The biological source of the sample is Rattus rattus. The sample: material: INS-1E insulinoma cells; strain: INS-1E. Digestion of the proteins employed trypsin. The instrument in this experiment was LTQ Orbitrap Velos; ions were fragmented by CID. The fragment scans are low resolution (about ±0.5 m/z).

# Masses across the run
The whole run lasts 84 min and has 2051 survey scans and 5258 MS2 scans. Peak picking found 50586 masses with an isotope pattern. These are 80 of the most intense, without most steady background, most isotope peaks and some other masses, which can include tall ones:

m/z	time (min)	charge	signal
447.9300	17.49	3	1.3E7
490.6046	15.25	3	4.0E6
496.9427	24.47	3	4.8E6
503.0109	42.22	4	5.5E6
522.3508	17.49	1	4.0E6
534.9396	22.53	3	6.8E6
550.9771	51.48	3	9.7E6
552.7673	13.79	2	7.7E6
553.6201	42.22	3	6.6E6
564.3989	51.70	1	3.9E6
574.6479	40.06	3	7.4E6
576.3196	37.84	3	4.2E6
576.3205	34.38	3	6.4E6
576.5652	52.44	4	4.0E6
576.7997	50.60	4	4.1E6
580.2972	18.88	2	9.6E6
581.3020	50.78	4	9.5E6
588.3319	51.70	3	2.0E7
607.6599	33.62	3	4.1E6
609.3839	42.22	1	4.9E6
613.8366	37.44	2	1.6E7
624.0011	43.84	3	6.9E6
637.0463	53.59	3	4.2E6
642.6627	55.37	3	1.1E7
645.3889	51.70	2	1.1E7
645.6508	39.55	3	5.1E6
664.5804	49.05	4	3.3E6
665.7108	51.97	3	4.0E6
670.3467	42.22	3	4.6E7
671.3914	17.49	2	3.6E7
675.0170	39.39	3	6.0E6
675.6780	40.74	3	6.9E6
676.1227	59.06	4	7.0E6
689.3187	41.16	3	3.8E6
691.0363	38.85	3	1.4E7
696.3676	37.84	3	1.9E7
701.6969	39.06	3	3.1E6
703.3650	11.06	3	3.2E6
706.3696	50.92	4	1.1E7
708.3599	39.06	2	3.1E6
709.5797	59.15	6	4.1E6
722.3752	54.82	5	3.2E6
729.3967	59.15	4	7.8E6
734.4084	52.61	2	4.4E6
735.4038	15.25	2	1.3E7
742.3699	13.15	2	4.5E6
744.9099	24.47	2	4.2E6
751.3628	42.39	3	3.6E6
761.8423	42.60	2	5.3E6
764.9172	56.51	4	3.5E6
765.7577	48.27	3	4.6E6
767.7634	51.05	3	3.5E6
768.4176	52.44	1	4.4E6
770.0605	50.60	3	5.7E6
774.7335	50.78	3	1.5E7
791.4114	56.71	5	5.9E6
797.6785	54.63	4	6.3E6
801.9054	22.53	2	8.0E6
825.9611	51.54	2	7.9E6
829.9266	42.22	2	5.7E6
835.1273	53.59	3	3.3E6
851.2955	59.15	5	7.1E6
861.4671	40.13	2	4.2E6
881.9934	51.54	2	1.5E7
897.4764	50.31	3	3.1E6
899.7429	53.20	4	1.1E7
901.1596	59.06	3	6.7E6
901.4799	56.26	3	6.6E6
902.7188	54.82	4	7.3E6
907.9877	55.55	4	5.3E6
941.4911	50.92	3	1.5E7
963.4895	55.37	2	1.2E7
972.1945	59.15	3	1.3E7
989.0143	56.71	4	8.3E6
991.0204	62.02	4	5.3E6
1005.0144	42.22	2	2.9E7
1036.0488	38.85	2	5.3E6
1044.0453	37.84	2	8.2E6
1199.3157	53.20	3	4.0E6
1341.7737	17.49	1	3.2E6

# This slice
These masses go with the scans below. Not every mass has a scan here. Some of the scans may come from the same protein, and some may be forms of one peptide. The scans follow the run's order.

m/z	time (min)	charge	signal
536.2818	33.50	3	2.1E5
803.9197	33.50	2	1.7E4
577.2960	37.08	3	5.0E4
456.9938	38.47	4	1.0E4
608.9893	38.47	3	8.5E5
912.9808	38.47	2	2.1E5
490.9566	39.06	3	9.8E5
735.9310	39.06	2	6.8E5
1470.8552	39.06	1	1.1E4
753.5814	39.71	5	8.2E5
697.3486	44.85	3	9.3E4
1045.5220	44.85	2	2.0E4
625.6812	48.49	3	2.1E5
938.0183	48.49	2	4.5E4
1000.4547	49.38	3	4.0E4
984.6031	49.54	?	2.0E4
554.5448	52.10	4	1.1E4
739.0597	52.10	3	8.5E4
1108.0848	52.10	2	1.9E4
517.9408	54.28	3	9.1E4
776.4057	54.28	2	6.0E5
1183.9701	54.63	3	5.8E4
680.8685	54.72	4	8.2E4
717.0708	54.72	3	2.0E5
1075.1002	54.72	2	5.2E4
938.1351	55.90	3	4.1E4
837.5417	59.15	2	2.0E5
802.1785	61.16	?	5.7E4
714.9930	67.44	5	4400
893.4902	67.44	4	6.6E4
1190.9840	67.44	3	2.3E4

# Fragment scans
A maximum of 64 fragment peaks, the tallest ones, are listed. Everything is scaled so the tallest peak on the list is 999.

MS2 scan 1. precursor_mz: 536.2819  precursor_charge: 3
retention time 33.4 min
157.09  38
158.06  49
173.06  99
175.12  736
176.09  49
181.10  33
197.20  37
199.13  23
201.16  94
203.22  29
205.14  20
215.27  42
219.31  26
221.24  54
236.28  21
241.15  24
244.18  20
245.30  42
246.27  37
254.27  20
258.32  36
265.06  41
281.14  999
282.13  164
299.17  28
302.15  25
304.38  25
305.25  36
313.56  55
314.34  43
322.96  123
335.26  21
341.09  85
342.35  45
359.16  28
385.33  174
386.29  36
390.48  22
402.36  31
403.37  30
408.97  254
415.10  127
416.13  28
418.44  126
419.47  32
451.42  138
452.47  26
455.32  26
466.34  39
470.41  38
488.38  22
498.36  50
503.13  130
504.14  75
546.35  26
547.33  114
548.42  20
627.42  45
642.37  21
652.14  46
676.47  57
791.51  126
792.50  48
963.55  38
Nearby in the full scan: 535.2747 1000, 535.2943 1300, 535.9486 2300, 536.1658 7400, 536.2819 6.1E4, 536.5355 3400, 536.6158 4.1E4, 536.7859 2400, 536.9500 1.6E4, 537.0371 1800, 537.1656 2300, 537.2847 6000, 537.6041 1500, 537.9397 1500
Candidate: [iTRAQ8plex]-LEEDGDELARR
Confidence: very strong, 99%
From: Oxygen-dependent coproporphyrinogen-III oxidase, mitochondrial (Cpox, Q3B7D0, Rattus norvegicus)
Annotated peaks:
- y1, 175.12
- y5++, 322.96
- y3-NH3, 385.33
- y3-NH3 13C, 386.29
- y3, 402.36
- y7++, 408.97
- b1, 418.44
- b1 13C, 419.47
- y8++, 466.34
- b2, 547.33
- b2 13C, 548.42
- b3, 676.47
- b4, 791.51
- b4 13C, 792.50
- b6, 963.55

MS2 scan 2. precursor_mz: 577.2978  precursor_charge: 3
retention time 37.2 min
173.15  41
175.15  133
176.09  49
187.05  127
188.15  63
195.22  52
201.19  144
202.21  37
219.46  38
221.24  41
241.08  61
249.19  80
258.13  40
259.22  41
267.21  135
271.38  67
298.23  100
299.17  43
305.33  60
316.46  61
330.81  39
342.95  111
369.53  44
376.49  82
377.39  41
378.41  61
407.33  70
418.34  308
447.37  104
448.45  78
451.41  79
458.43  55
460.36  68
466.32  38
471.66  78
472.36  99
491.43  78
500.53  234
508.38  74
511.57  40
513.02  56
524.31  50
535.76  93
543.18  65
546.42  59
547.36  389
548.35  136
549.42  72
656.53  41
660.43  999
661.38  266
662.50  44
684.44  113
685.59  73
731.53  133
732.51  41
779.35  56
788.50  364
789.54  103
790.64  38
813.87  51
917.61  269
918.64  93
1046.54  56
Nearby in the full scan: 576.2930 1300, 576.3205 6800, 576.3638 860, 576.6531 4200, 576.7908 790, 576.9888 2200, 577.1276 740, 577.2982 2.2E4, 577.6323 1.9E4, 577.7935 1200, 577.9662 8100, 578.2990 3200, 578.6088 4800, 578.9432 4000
Candidate: [iTRAQ8plex]-LEHEEGAPCTAIR
Confidence: very strong, 99%
From: Cyclin-dependent kinase 18 (Cdk18, O35832, Rattus norvegicus) (or a close relative)
Annotated peaks:
- y1, 175.15
- y6++, 330.81
- b3++, 342.95
- b4++, 407.33
- b1, 418.34
- y4, 460.36
- b6++, 500.53
- b7++, 535.76
- b2, 547.36
- b2 13C, 548.35
- a3, 656.53
- y6, 660.43
- y6 13C, 661.38
- b3, 684.44
- y7, 731.53
- y7 13C, 732.51
- y8, 788.50
- y8 13C, 789.54
- y9, 917.61
- y9 13C, 918.64
- y10, 1046.54

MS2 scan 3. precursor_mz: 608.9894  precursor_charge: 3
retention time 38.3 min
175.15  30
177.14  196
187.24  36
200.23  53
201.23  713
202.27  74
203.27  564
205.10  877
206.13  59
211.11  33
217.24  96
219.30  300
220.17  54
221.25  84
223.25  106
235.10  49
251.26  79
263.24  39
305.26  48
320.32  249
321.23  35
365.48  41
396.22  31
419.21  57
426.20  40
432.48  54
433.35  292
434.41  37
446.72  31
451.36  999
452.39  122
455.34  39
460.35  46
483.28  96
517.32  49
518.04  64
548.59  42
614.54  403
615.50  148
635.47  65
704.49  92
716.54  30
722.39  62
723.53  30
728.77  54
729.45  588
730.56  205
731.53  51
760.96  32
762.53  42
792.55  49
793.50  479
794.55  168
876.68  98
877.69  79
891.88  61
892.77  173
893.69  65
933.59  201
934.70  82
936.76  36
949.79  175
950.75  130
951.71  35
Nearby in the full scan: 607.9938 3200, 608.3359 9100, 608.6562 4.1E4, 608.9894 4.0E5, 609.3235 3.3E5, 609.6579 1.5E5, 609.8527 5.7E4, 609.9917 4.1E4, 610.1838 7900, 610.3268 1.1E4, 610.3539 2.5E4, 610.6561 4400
Candidate: [iTRAQ8plex]-QDSSAVGFDYK[iTRAQ8plex]
Confidence: very strong, 99%
From: Src substrate cortactin (Cttn, D3ZGE6, Rattus norvegicus)
Annotated peaks:
- b1++ or y1-H2O++, 217.24
- b1, 433.35
- y1, 451.36
- y1 13C, 452.39
- y2, 614.54
- y2 13C, 615.50
- b3, 635.47
- b4-H2O, 704.49
- b4, 722.39
- b4 13C, 723.53
- y3, 729.45
- y3 13C, 730.56
- b5, 793.50
- b5 13C, 794.55
- y4, 876.68
- y5, 933.59
- y5 13C, 934.70

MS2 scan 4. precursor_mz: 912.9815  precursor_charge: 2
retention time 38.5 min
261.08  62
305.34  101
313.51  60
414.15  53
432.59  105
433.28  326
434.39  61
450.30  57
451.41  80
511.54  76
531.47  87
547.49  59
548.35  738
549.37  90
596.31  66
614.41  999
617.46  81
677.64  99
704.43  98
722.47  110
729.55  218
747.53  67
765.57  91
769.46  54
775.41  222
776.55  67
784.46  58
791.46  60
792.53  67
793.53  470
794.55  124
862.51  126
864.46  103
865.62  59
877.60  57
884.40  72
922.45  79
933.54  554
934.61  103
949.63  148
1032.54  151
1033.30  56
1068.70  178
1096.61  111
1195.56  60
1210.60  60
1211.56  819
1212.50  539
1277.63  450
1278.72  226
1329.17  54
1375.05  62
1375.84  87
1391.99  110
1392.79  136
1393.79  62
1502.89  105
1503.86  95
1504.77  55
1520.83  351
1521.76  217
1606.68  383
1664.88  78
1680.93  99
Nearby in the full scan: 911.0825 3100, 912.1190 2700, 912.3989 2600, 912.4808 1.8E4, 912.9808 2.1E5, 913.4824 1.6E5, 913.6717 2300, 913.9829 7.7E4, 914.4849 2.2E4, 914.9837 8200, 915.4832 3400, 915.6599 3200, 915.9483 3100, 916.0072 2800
Same neutral mass as scan 3, in a different charge state and at about the same time. The peaks in common include that scan's b1, b4, b5, y1, y2, y3 and y5.
Candidate: [iTRAQ8plex]-QDSSAVGFDYK[iTRAQ8plex]
Confidence: very strong, 99%
From: Src substrate cortactin (Cttn, D3ZGE6, Rattus norvegicus)
Annotated peaks:
- b1, 433.28
- y1, 451.41
- b2-NH3, 531.47
- b2, 548.35
- b2 13C, 549.37
- y2, 614.41
- b3-H2O, 617.46
- b4-H2O, 704.43
- b4, 722.47
- y3, 729.55
- b5-H2O, 775.41
- b5, 793.53
- b5 13C, 794.55
- a6, 864.46
- y5, 933.54
- y5 13C, 934.61
- b7, 949.63
- y6, 1032.54
- a8, 1068.70
- b8, 1096.61
- b9, 1211.56
- b9 13C, 1212.50
- y9, 1277.63
- y9 13C, 1278.72
- y10-NH3, 1375.84
- y10, 1392.79
- y10 13C, 1393.79

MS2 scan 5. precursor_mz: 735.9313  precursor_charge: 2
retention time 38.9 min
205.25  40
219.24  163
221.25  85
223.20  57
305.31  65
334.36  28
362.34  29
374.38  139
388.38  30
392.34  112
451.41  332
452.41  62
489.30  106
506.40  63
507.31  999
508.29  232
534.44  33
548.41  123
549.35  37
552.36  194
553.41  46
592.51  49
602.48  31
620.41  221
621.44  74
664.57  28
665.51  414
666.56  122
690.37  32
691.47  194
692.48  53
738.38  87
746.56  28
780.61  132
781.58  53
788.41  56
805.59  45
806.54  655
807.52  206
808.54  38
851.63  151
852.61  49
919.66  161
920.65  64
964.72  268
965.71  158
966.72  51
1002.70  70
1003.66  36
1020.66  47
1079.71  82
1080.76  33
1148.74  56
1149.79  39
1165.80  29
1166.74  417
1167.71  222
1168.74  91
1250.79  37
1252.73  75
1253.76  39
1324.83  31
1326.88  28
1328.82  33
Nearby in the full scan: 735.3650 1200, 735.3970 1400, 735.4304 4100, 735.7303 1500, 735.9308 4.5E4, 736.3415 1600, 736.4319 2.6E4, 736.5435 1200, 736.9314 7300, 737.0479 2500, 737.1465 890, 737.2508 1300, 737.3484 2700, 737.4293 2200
Candidate: [iTRAQ8plex]-SDLADITK[iTRAQ8plex]
Confidence: very strong, 99%
From: N-acetyltransferase 8 (GCN5-related) family member 4 (Nat8f4, M0RDW3, Rattus norvegicus)
Annotated peaks:
- b1, 392.34
- y1, 451.41
- y1 13C, 452.41
- b2-H2O, 489.30
- b2, 507.31
- b2 13C, 508.29
- y2-H2O, 534.44
- y2, 552.36
- y2 13C, 553.41
- a3, 592.51
- b3-H2O, 602.48
- b3, 620.41
- b3 13C, 621.44
- y3, 665.51
- y3 13C, 666.56
- b4, 691.47
- b4 13C, 692.48
- y4, 780.61
- y4 13C, 781.58
- b5-H2O, 788.41
- b5, 806.54
- b5 13C, 807.52
- y5, 851.63
- y5 13C, 852.61
- b6, 919.66
- b6 13C, 920.65
- y6, 964.72
- y6 13C, 965.71
- b7-H2O, 1002.70
- b7-H2O 13C, 1003.66
- b7, 1020.66
- y7, 1079.71
- y7 13C, 1080.76

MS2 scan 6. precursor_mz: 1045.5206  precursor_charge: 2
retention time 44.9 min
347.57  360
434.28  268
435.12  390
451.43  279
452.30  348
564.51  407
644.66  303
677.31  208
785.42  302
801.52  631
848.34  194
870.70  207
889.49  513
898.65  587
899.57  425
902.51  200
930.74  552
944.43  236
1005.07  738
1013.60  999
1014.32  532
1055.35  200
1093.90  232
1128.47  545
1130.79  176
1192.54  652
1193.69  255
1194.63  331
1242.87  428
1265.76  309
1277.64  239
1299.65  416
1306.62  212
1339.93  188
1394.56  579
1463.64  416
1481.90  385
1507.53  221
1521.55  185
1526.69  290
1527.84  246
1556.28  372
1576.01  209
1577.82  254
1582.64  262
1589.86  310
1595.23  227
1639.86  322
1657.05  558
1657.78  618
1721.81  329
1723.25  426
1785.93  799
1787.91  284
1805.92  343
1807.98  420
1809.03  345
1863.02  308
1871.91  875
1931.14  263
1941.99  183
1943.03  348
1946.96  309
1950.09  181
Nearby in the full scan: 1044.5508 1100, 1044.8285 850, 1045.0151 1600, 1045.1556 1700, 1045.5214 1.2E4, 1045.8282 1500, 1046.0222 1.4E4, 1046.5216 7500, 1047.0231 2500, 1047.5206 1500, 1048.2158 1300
Candidate: [iTRAQ8plex]-FGYEEM[Oxidation]DNGYLK[iTRAQ8plex]
Confidence: very strong, 99%
From: Peroxisomal acyl-coenzyme A oxidase 1 (Acox1, P07872, Rattus norvegicus)
Annotated peaks:
- y1, 451.43
- b1, 452.30
- y2, 564.51
- b4, 801.52
- y5, 898.65
- y5 13C, 899.57
- a5, 902.51
- y6, 1013.60
- b7, 1192.54
- b7 13C, 1193.69
- b8, 1306.62
- b10, 1526.69
- b10 13C, 1527.84
- b11, 1639.86

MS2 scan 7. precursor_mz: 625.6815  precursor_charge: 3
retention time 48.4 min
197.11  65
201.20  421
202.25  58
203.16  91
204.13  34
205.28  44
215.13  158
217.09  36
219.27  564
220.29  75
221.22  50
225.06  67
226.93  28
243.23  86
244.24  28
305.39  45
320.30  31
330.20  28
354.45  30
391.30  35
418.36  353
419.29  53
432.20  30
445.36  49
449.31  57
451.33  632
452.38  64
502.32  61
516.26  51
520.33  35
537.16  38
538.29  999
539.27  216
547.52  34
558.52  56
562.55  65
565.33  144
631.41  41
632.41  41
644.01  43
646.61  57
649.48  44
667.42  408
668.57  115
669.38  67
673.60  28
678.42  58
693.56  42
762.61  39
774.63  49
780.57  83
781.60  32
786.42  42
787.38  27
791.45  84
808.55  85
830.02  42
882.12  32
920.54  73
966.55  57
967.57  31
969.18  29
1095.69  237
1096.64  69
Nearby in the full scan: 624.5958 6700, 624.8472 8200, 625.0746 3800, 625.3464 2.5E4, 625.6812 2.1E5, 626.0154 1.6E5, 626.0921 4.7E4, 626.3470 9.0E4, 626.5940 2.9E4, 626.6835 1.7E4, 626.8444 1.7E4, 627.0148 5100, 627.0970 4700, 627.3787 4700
Candidate: [iTRAQ8plex]-IFQDSAELESK[iTRAQ8plex]
Confidence: very strong, 99%
From: Ribonucleoside-diphosphate reductase subunit M2 (Rrm2, Q4KLN6, Rattus norvegicus)
Annotated peaks:
- b1, 418.36
- b1 13C, 419.29
- y1, 451.33
- y1 13C, 452.38
- y2-H2O, 520.33
- y2, 538.29
- y2 13C, 539.27
- b2, 565.33
- y3-H2O, 649.48
- y3, 667.42
- y3 13C, 668.57
- b3, 693.56
- y4-H2O, 762.61
- y4, 780.57
- y4 13C, 781.60
- b4-NH3, 791.45
- b4, 808.55
- b6, 966.55
- b6 13C, 967.57
- b7, 1095.69
- b7 13C, 1096.64

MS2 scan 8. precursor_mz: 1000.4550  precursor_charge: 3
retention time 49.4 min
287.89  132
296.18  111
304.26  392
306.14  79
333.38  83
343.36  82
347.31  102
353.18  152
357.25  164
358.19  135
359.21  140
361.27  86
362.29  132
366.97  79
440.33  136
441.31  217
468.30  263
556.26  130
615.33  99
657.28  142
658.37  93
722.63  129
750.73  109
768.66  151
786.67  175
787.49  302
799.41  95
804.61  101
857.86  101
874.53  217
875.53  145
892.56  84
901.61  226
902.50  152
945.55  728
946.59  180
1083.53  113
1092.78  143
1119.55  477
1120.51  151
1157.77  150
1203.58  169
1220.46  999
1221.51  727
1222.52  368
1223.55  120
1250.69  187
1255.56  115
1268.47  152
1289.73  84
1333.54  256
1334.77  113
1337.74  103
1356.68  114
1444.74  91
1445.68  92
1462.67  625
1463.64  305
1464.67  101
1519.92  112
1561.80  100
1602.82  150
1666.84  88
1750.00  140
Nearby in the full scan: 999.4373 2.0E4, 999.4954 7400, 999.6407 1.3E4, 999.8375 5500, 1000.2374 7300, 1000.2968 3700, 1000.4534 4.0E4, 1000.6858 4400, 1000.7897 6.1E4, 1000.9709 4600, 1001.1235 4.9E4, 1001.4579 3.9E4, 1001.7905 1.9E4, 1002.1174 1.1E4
Candidate: [iTRAQ8plex]-YFTSAAM[Oxidation]GTSTVEITW[Dioxidation]DETDHER
Confidence: strong, 90%
From: ESF1 homolog (Esf1, Q76MT4, Rattus norvegicus)
Annotated peaks:
- y2, 304.26
- a1, 440.33
- y3, 441.31
- b1, 468.30
- y4, 556.26
- b2, 615.33
- y5, 657.28
- b5, 874.53
- b6, 945.55
- b6 13C, 946.59
- y8, 1119.55
- y8 13C, 1120.51
- y9-NH3, 1203.58
- y9, 1220.46
- y9 13C, 1221.51
- b9, 1250.69
- y10, 1333.54
- b10, 1337.74
- y11-NH3, 1445.68
- y11, 1462.67
- y11 13C, 1463.64
- y12, 1561.80
- b13, 1666.84

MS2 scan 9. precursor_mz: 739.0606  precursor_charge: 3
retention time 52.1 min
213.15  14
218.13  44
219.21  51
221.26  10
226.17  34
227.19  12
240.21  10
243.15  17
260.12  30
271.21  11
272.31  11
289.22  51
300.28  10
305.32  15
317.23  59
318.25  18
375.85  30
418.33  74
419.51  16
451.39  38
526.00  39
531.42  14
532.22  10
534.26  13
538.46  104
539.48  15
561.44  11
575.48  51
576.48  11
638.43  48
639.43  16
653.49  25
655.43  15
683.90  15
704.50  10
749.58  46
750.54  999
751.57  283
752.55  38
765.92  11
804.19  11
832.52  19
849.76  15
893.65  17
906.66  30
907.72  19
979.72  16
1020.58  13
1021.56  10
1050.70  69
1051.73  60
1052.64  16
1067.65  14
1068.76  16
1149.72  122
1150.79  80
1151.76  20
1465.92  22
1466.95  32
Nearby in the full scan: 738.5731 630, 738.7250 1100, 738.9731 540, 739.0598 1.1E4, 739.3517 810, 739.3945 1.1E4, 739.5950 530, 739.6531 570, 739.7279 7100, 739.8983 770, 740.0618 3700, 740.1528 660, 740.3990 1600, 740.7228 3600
Candidate: [iTRAQ8plex]-ILD[Dehydrated]GM[Oxidation]FAVC[Carbamidomethyl]GVPDSK[iTRAQ8plex]
Confidence: strong, 85%
From: Histidine--tRNA ligase, cytoplasmic (Hars1, Q4QQV4, Rattus norvegicus)
Annotated peaks:
- y1++, 226.17
- y4++, 375.85
- b1, 418.33
- b1 13C, 419.51
- y1, 451.39
- b7++, 526.00
- y2, 538.46
- y2 13C, 539.48
- b8++, 575.48
- y3, 653.49
- y4, 750.54
- y4 13C, 751.57
- y6, 906.66
- y6 13C, 907.72
- b7, 1050.70
- b8, 1149.72
- b8 13C, 1150.79
- b11, 1465.92

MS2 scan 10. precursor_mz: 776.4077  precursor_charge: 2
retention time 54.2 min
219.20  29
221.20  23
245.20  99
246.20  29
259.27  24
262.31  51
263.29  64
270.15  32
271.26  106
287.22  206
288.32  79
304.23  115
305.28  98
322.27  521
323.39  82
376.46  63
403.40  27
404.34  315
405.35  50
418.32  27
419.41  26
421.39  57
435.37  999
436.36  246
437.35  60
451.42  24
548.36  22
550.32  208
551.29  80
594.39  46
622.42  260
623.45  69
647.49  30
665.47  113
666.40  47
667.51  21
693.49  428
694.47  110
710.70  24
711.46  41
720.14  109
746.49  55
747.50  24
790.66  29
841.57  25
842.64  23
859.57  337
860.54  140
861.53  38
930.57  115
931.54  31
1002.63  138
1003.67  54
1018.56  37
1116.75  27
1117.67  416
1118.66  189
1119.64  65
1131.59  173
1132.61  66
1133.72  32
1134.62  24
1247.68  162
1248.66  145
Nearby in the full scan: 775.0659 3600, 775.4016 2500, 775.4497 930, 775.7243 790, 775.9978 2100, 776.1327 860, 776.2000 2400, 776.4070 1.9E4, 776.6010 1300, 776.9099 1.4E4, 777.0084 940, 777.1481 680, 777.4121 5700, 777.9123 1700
Candidate: [iTRAQ8plex]-VW[Dioxidation]APPDDFRI
Confidence: strong, 90%
From: Large ribosomal subunit protein uL13m (Mrpl13, F7FDQ1, Rattus norvegicus)
Annotated peaks:
- y2-NH3, 271.26
- y2, 288.32
- a1, 376.46
- b1, 404.34
- b1 13C, 405.35
- y3-NH3, 418.32
- y3, 435.37
- y3 13C, 436.36
- y4, 550.32
- y4 13C, 551.29
- a2, 594.39
- b2, 622.42
- b2 13C, 623.45
- y5-H2O, 647.49
- a3 or y5, 665.47
- b3, 693.49
- b3 13C, 694.47
- b4, 790.66
- y7-H2O, 841.57
- y7, 859.57
- y7 13C, 860.54
- y8, 930.57
- y8 13C, 931.54
- b6, 1002.63
- b6 13C, 1003.67
- b7, 1117.67
- b7 13C, 1118.66
- y9-NH3, 1131.59
- y9-NH3 13C, 1132.61
- b8-NH3, 1247.68
- b8-NH3 13C, 1248.66

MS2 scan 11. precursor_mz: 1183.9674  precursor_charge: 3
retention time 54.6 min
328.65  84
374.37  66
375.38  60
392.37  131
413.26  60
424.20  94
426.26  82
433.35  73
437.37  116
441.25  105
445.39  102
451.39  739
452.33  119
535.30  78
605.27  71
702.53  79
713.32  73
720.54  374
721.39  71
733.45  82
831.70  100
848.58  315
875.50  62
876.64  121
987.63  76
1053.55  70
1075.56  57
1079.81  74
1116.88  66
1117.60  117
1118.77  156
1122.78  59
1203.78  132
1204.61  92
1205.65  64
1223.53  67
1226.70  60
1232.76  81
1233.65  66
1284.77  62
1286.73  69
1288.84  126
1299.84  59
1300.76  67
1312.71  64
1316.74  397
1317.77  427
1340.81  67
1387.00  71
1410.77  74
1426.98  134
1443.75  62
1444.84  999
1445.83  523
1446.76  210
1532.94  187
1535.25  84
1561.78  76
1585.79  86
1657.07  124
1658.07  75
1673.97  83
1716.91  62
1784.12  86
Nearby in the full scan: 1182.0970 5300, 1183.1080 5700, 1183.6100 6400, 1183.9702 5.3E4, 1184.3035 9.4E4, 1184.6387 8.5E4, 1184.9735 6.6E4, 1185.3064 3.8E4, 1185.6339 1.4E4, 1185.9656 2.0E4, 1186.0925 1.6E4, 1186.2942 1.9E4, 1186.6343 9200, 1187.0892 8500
Candidate: [iTRAQ8plex]-SVNDQPSGNLPFLK[iTRAQ8plex]PDDIQYFDK[iTRAQ8plex]
Confidence: very strong, 99%
From: Splicing factor 3B subunit 1 (Sf3b1, G3V7T6, Rattus norvegicus)
Annotated peaks:
- b1, 392.37
- y1-H2O, 433.35
- y1, 451.39
- y1 13C, 452.33
- b4-H2O, 702.53
- b4, 720.54
- b4 13C, 721.39
- b5, 848.58
- y4, 876.64
- y5-NH3, 987.63
- y6 or y13++, 1117.60
- b9, 1203.78
- b9 13C, 1204.61
- y7, 1232.76
- y7 13C, 1233.65
- a10, 1288.84
- b10-NH3, 1299.84
- b10, 1316.74
- y9, 1444.84
- y9 13C, 1445.83
- a12, 1532.94
- b13, 1673.97

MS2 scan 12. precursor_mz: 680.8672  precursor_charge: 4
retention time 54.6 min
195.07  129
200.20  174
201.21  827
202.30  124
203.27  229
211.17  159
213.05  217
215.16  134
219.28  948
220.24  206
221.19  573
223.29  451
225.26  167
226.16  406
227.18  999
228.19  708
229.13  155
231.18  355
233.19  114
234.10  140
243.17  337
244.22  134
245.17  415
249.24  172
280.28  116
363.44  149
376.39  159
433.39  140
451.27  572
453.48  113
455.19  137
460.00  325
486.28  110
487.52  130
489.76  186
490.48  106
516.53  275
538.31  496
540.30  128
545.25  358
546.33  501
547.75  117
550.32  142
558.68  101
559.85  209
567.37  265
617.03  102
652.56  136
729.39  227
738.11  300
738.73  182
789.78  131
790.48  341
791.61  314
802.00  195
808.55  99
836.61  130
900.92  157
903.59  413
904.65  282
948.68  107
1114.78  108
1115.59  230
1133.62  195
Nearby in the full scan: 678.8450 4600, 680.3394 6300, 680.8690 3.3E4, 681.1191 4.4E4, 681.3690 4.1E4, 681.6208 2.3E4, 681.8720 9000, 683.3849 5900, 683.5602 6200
Candidate: [iTRAQ8plex]-AGIEDIETLENLSLDQHSK[iTRAQ8plex]
Confidence: very strong, 99%
From: PDZ domain-containing protein 8 (Pdzd8, D3ZXY2, Rattus norvegicus)
Annotated peaks:
- y1++, 226.16
- b2 or y1-H2O, 433.39
- y1, 451.27
- y5++, 460.00
- y2, 538.31
- b3, 546.33
- y7++, 559.85
- y10++, 738.11
- b5, 790.48
- b12++, 802.00
- b13-H2O++ or y12-NH3++, 836.61
- b6, 903.59
- b6 13C, 904.65
- b8-H2O, 1115.59
- b8, 1133.62

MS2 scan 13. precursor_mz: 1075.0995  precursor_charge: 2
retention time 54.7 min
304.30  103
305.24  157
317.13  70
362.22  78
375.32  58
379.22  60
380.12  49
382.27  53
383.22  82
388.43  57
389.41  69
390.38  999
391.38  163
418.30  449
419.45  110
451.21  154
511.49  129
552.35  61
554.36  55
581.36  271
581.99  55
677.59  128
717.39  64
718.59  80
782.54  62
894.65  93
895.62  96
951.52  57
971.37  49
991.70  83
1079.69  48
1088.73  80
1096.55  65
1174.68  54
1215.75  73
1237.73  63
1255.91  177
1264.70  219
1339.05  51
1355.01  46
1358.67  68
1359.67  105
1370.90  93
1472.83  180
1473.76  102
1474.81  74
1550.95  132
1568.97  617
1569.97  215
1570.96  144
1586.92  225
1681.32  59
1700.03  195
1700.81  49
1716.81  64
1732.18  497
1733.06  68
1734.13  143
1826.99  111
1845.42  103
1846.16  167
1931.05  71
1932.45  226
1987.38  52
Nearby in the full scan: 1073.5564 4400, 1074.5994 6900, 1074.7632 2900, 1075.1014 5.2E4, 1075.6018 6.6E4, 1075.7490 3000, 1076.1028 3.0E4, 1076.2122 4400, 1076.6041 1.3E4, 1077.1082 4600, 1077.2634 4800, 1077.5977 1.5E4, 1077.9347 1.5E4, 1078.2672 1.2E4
Candidate: [iTRAQ8plex]-LYPTDQSTFDLLK[iTRAQ8plex]
Confidence: very strong, 98%
From: Glucocorticoid receptor (Nr3c1, P06536, Rattus norvegicus)
Annotated peaks:
- a1, 390.38
- b1, 418.30
- b1 13C, 419.45
- y1, 451.21
- b2, 581.36
- y3, 677.59
- b5, 894.65
- y8-H2O, 1237.73
- y8, 1255.91
- y9, 1370.90
- b10, 1472.83
- b10 13C, 1473.76
- y11-H2O, 1550.95
- y11, 1568.97
- y11 13C, 1569.97
- y12, 1732.18
- y12 13C, 1733.06

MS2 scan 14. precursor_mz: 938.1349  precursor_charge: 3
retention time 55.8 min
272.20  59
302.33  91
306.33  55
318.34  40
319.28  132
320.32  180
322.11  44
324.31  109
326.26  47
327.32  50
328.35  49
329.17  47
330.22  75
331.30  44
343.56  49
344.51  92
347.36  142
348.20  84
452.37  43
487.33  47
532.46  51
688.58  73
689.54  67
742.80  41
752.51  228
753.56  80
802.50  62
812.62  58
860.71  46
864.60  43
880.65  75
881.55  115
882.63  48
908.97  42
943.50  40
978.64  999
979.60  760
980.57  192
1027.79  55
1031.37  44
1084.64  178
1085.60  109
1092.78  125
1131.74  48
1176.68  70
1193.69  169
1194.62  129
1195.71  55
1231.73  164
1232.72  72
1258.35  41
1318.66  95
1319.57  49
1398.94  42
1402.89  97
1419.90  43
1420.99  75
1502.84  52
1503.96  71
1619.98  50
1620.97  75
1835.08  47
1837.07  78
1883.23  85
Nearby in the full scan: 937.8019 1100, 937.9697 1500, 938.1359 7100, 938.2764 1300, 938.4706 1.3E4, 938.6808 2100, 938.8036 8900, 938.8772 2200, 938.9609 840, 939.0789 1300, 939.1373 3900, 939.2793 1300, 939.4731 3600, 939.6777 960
Candidate: [iTRAQ8plex]-LEW[Dioxidation]DGFFSTTVTNPEPM[Oxidation]GK[iTRAQ8plex]
Confidence: moderate, 75%
Other contenders: [iTRAQ8plex]-LEW[Dioxidation]DGFFSTTVTNPEP[Oxidation]MGK[iTRAQ8plex] - very weak, 10%
Same sequence; the site is what is uncertain.
From: DNA (cytosine-5)-methyltransferase 1 (Dnmt1, Q9Z330, Rattus norvegicus)
Annotated peaks (top candidate):
- y10-H2O++, 688.58
- y4, 752.51
- y4 13C, 753.56
- y5-NH3, 864.60
- b4, 880.65
- y5, 881.55
- y5 13C, 882.63
- b13-H2O++, 908.97
- y6, 978.64
- y6 13C, 979.60
- b6, 1084.64
- b6 13C, 1085.60
- y7, 1092.78
- y8-NH3, 1176.68
- y8, 1193.69
- y8 13C, 1194.62
- b7, 1231.73
- b7 13C, 1232.72
- b8, 1318.66
- b8 13C, 1319.57
- b9, 1419.90
- b10-H2O, 1502.84
- b11, 1619.98
- b13, 1835.08

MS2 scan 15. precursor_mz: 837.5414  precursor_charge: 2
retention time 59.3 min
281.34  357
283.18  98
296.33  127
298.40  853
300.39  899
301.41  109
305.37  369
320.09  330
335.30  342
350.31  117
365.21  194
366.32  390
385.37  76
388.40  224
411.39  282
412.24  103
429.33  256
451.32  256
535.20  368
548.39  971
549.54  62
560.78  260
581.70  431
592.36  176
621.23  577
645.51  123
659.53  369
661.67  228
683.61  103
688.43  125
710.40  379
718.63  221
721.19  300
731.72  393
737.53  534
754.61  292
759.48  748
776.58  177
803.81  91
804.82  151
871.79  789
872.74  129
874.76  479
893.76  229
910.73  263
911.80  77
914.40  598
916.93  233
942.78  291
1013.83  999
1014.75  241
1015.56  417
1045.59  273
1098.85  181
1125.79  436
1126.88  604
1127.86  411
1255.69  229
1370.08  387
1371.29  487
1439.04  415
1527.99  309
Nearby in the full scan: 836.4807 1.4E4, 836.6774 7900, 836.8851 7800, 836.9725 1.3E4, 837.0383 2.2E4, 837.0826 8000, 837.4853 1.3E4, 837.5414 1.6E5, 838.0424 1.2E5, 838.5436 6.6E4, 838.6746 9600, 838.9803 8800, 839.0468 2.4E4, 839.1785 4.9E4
Candidate: no reliable match

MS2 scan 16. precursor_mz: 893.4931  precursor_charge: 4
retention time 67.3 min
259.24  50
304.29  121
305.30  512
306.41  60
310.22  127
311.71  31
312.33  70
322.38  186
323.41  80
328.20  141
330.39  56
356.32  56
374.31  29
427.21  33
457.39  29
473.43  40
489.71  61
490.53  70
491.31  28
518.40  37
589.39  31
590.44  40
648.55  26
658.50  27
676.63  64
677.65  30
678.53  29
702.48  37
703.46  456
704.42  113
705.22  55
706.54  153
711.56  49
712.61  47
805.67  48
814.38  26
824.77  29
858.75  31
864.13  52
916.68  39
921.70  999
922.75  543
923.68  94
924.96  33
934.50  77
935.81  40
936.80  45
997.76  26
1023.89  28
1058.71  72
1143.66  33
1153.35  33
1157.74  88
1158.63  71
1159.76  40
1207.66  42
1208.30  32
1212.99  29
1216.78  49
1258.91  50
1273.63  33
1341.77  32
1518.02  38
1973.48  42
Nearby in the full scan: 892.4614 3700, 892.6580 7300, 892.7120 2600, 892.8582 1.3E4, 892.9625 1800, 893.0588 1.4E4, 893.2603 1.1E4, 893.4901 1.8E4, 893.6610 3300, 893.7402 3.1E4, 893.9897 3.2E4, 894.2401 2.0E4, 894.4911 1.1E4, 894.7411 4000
Candidate: [iTRAQ8plex]-GEVLPEEVTEESLEESVGK[iTRAQ8plex]PLYLIFR
Confidence: strong, 90%
From: Integrator complex subunit 3 (Ints3, D3ZUT9, Rattus norvegicus)
Annotated peaks:
- y2-H2O, 304.29
- y2-NH3, 305.30
- y2, 322.38
- y5++, 356.32
- b2-H2O, 473.43
- b3, 590.44
- b4, 703.46
- b4 13C, 704.42
- y5, 711.56
- y7, 921.70
- y7 13C, 922.75
- b7, 1058.71
- b8, 1157.74
- b8 13C, 1158.63
- b9, 1258.91

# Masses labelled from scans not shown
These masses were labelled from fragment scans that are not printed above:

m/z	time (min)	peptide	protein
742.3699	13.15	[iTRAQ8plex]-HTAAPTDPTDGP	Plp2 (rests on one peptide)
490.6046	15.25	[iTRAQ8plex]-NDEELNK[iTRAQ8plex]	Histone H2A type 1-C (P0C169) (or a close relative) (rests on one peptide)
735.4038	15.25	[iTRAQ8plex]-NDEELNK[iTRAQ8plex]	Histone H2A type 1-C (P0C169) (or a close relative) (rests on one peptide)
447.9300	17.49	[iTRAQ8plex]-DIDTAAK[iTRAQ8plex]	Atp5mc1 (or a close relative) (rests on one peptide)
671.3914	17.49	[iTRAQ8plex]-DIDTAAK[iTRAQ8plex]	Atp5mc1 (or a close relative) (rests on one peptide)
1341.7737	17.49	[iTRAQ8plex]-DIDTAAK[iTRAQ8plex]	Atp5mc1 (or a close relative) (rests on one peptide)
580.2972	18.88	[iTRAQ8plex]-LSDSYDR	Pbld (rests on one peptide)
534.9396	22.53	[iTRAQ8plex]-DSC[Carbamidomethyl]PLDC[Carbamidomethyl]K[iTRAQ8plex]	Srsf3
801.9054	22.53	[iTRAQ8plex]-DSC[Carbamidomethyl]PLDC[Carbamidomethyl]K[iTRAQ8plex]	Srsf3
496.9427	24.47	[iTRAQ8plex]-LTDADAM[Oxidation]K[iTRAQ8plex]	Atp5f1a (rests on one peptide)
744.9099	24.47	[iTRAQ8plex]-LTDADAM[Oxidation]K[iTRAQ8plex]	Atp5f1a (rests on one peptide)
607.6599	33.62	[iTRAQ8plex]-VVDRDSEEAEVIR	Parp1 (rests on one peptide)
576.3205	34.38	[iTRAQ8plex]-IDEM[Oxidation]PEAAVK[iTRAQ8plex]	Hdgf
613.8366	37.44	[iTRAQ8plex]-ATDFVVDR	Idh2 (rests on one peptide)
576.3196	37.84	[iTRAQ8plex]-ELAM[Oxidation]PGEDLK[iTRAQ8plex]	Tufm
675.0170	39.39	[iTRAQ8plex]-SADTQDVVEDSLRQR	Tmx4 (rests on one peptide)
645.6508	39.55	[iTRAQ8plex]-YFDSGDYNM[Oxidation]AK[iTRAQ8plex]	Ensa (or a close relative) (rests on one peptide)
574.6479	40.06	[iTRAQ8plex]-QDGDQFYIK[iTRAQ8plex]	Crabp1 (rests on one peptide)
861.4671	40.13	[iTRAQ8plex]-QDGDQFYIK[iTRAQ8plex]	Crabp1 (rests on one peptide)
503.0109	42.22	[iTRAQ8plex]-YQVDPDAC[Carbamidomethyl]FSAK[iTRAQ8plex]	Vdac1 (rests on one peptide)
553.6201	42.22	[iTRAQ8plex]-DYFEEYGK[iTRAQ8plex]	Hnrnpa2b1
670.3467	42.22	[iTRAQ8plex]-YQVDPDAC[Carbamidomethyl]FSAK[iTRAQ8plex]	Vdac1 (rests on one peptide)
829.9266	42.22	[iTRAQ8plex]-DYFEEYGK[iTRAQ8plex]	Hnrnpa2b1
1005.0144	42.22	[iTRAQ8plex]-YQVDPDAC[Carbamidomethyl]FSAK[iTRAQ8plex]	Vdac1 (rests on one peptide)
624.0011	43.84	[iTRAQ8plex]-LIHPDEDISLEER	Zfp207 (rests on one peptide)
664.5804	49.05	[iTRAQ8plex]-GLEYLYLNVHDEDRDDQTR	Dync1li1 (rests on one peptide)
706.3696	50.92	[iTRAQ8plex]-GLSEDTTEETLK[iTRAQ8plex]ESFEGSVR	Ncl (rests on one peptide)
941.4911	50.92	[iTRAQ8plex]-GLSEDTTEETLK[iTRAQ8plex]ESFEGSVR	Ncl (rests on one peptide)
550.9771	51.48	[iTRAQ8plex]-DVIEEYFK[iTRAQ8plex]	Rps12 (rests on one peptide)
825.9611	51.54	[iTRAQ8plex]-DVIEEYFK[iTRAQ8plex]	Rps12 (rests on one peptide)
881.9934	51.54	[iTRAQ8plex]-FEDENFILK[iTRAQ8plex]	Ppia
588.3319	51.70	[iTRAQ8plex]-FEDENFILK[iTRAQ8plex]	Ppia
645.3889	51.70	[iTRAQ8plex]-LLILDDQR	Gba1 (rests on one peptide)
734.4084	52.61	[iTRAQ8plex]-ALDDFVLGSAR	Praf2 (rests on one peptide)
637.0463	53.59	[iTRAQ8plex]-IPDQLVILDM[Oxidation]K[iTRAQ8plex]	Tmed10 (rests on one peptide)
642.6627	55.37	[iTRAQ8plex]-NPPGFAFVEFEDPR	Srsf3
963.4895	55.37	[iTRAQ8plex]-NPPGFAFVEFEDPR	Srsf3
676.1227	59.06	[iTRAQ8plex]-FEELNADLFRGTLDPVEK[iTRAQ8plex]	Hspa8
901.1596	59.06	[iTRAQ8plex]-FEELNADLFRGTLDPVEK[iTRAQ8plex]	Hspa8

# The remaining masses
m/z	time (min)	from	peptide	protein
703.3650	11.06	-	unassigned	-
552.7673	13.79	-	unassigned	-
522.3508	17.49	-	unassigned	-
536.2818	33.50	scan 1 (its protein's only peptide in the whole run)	[iTRAQ8plex]-LEEDGDELARR	Cpox (rests on one peptide)
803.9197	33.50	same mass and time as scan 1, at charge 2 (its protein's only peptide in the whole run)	[iTRAQ8plex]-LEEDGDELARR	Cpox (rests on one peptide)
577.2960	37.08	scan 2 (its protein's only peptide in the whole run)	[iTRAQ8plex]-LEHEEGAPCTAIR	Cdk18 (or a close relative) (rests on one peptide)
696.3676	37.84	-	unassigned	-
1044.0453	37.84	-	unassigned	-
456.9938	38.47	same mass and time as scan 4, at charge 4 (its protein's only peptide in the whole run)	[iTRAQ8plex]-QDSSAVGFDYK[iTRAQ8plex]	Cttn (rests on one peptide)
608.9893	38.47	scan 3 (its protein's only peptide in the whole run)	[iTRAQ8plex]-QDSSAVGFDYK[iTRAQ8plex]	Cttn (rests on one peptide)
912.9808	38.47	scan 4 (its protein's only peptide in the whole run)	[iTRAQ8plex]-QDSSAVGFDYK[iTRAQ8plex]	Cttn (rests on one peptide)
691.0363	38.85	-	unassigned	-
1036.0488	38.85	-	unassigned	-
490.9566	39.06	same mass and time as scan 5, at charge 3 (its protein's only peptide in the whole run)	[iTRAQ8plex]-SDLADITK[iTRAQ8plex]	Nat8f4 (rests on one peptide)
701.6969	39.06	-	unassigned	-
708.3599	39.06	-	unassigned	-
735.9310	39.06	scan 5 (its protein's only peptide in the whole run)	[iTRAQ8plex]-SDLADITK[iTRAQ8plex]	Nat8f4 (rests on one peptide)
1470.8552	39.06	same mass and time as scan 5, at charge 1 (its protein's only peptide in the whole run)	[iTRAQ8plex]-SDLADITK[iTRAQ8plex]	Nat8f4 (rests on one peptide)
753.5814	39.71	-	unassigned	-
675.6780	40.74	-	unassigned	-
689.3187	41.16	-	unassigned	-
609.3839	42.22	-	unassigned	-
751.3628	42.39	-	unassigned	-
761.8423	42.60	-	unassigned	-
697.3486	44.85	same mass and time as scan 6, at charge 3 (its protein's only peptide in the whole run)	[iTRAQ8plex]-FGYEEM[Oxidation]DNGYLK[iTRAQ8plex]	Acox1 (rests on one peptide)
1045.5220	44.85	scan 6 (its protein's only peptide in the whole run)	[iTRAQ8plex]-FGYEEM[Oxidation]DNGYLK[iTRAQ8plex]	Acox1 (rests on one peptide)
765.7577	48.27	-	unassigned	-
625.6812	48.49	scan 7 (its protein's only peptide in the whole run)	[iTRAQ8plex]-IFQDSAELESK[iTRAQ8plex]	Rrm2 (rests on one peptide)
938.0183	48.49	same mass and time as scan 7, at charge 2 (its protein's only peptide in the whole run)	[iTRAQ8plex]-IFQDSAELESK[iTRAQ8plex]	Rrm2 (rests on one peptide)
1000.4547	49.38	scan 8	[iTRAQ8plex]-YFTSAAM[Oxidation]GTSTVEITW[Dioxidation]DETDHER	Esf1
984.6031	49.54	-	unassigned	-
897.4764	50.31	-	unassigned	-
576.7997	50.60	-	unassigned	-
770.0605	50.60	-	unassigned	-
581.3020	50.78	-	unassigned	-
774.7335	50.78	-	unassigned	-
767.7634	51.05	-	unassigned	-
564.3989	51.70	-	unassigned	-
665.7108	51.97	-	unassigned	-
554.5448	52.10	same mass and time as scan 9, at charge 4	[iTRAQ8plex]-ILD[Dehydrated]GM[Oxidation]FAVC[Carbamidomethyl]GVPDSK[iTRAQ8plex]	Hars1
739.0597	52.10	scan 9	[iTRAQ8plex]-ILD[Dehydrated]GM[Oxidation]FAVC[Carbamidomethyl]GVPDSK[iTRAQ8plex]	Hars1
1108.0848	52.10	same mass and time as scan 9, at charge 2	[iTRAQ8plex]-ILD[Dehydrated]GM[Oxidation]FAVC[Carbamidomethyl]GVPDSK[iTRAQ8plex]	Hars1
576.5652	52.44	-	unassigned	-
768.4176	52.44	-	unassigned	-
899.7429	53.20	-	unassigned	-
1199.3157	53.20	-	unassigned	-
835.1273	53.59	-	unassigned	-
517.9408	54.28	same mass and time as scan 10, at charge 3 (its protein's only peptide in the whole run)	[iTRAQ8plex]-VW[Dioxidation]APPDDFRI	Mrpl13 (rests on one peptide)
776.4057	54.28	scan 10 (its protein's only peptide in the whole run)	[iTRAQ8plex]-VW[Dioxidation]APPDDFRI	Mrpl13 (rests on one peptide)
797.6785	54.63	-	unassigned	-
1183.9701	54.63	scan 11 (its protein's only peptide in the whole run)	[iTRAQ8plex]-SVNDQPSGNLPFLK[iTRAQ8plex]PDDIQYFDK[iTRAQ8plex]	Sf3b1 (rests on one peptide)
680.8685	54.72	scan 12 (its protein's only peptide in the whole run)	[iTRAQ8plex]-AGIEDIETLENLSLDQHSK[iTRAQ8plex]	Pdzd8 (rests on one peptide)
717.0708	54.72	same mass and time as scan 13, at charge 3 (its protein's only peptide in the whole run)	[iTRAQ8plex]-LYPTDQSTFDLLK[iTRAQ8plex]	Nr3c1 (rests on one peptide)
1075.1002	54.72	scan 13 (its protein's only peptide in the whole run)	[iTRAQ8plex]-LYPTDQSTFDLLK[iTRAQ8plex]	Nr3c1 (rests on one peptide)
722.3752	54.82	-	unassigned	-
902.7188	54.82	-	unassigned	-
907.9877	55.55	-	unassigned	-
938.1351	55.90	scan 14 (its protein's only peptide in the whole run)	[iTRAQ8plex]-LEW[Dioxidation]DGFFSTTVTNPEPM[Oxidation]GK[iTRAQ8plex] (site uncertain)	Dnmt1 (rests on one peptide)
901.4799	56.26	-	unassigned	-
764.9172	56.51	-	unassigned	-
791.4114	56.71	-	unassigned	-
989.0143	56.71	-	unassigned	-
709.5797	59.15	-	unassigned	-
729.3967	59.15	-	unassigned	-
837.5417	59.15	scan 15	unassigned	-
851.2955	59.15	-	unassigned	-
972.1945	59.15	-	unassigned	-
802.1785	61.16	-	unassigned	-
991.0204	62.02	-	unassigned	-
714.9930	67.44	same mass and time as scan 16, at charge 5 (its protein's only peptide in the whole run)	[iTRAQ8plex]-GEVLPEEVTEESLEESVGK[iTRAQ8plex]PLYLIFR	Ints3 (rests on one peptide)
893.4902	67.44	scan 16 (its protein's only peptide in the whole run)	[iTRAQ8plex]-GEVLPEEVTEESLEESVGK[iTRAQ8plex]PLYLIFR	Ints3 (rests on one peptide)
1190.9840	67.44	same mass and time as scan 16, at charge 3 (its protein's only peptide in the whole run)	[iTRAQ8plex]-GEVLPEEVTEESLEESVGK[iTRAQ8plex]PLYLIFR	Ints3 (rests on one peptide)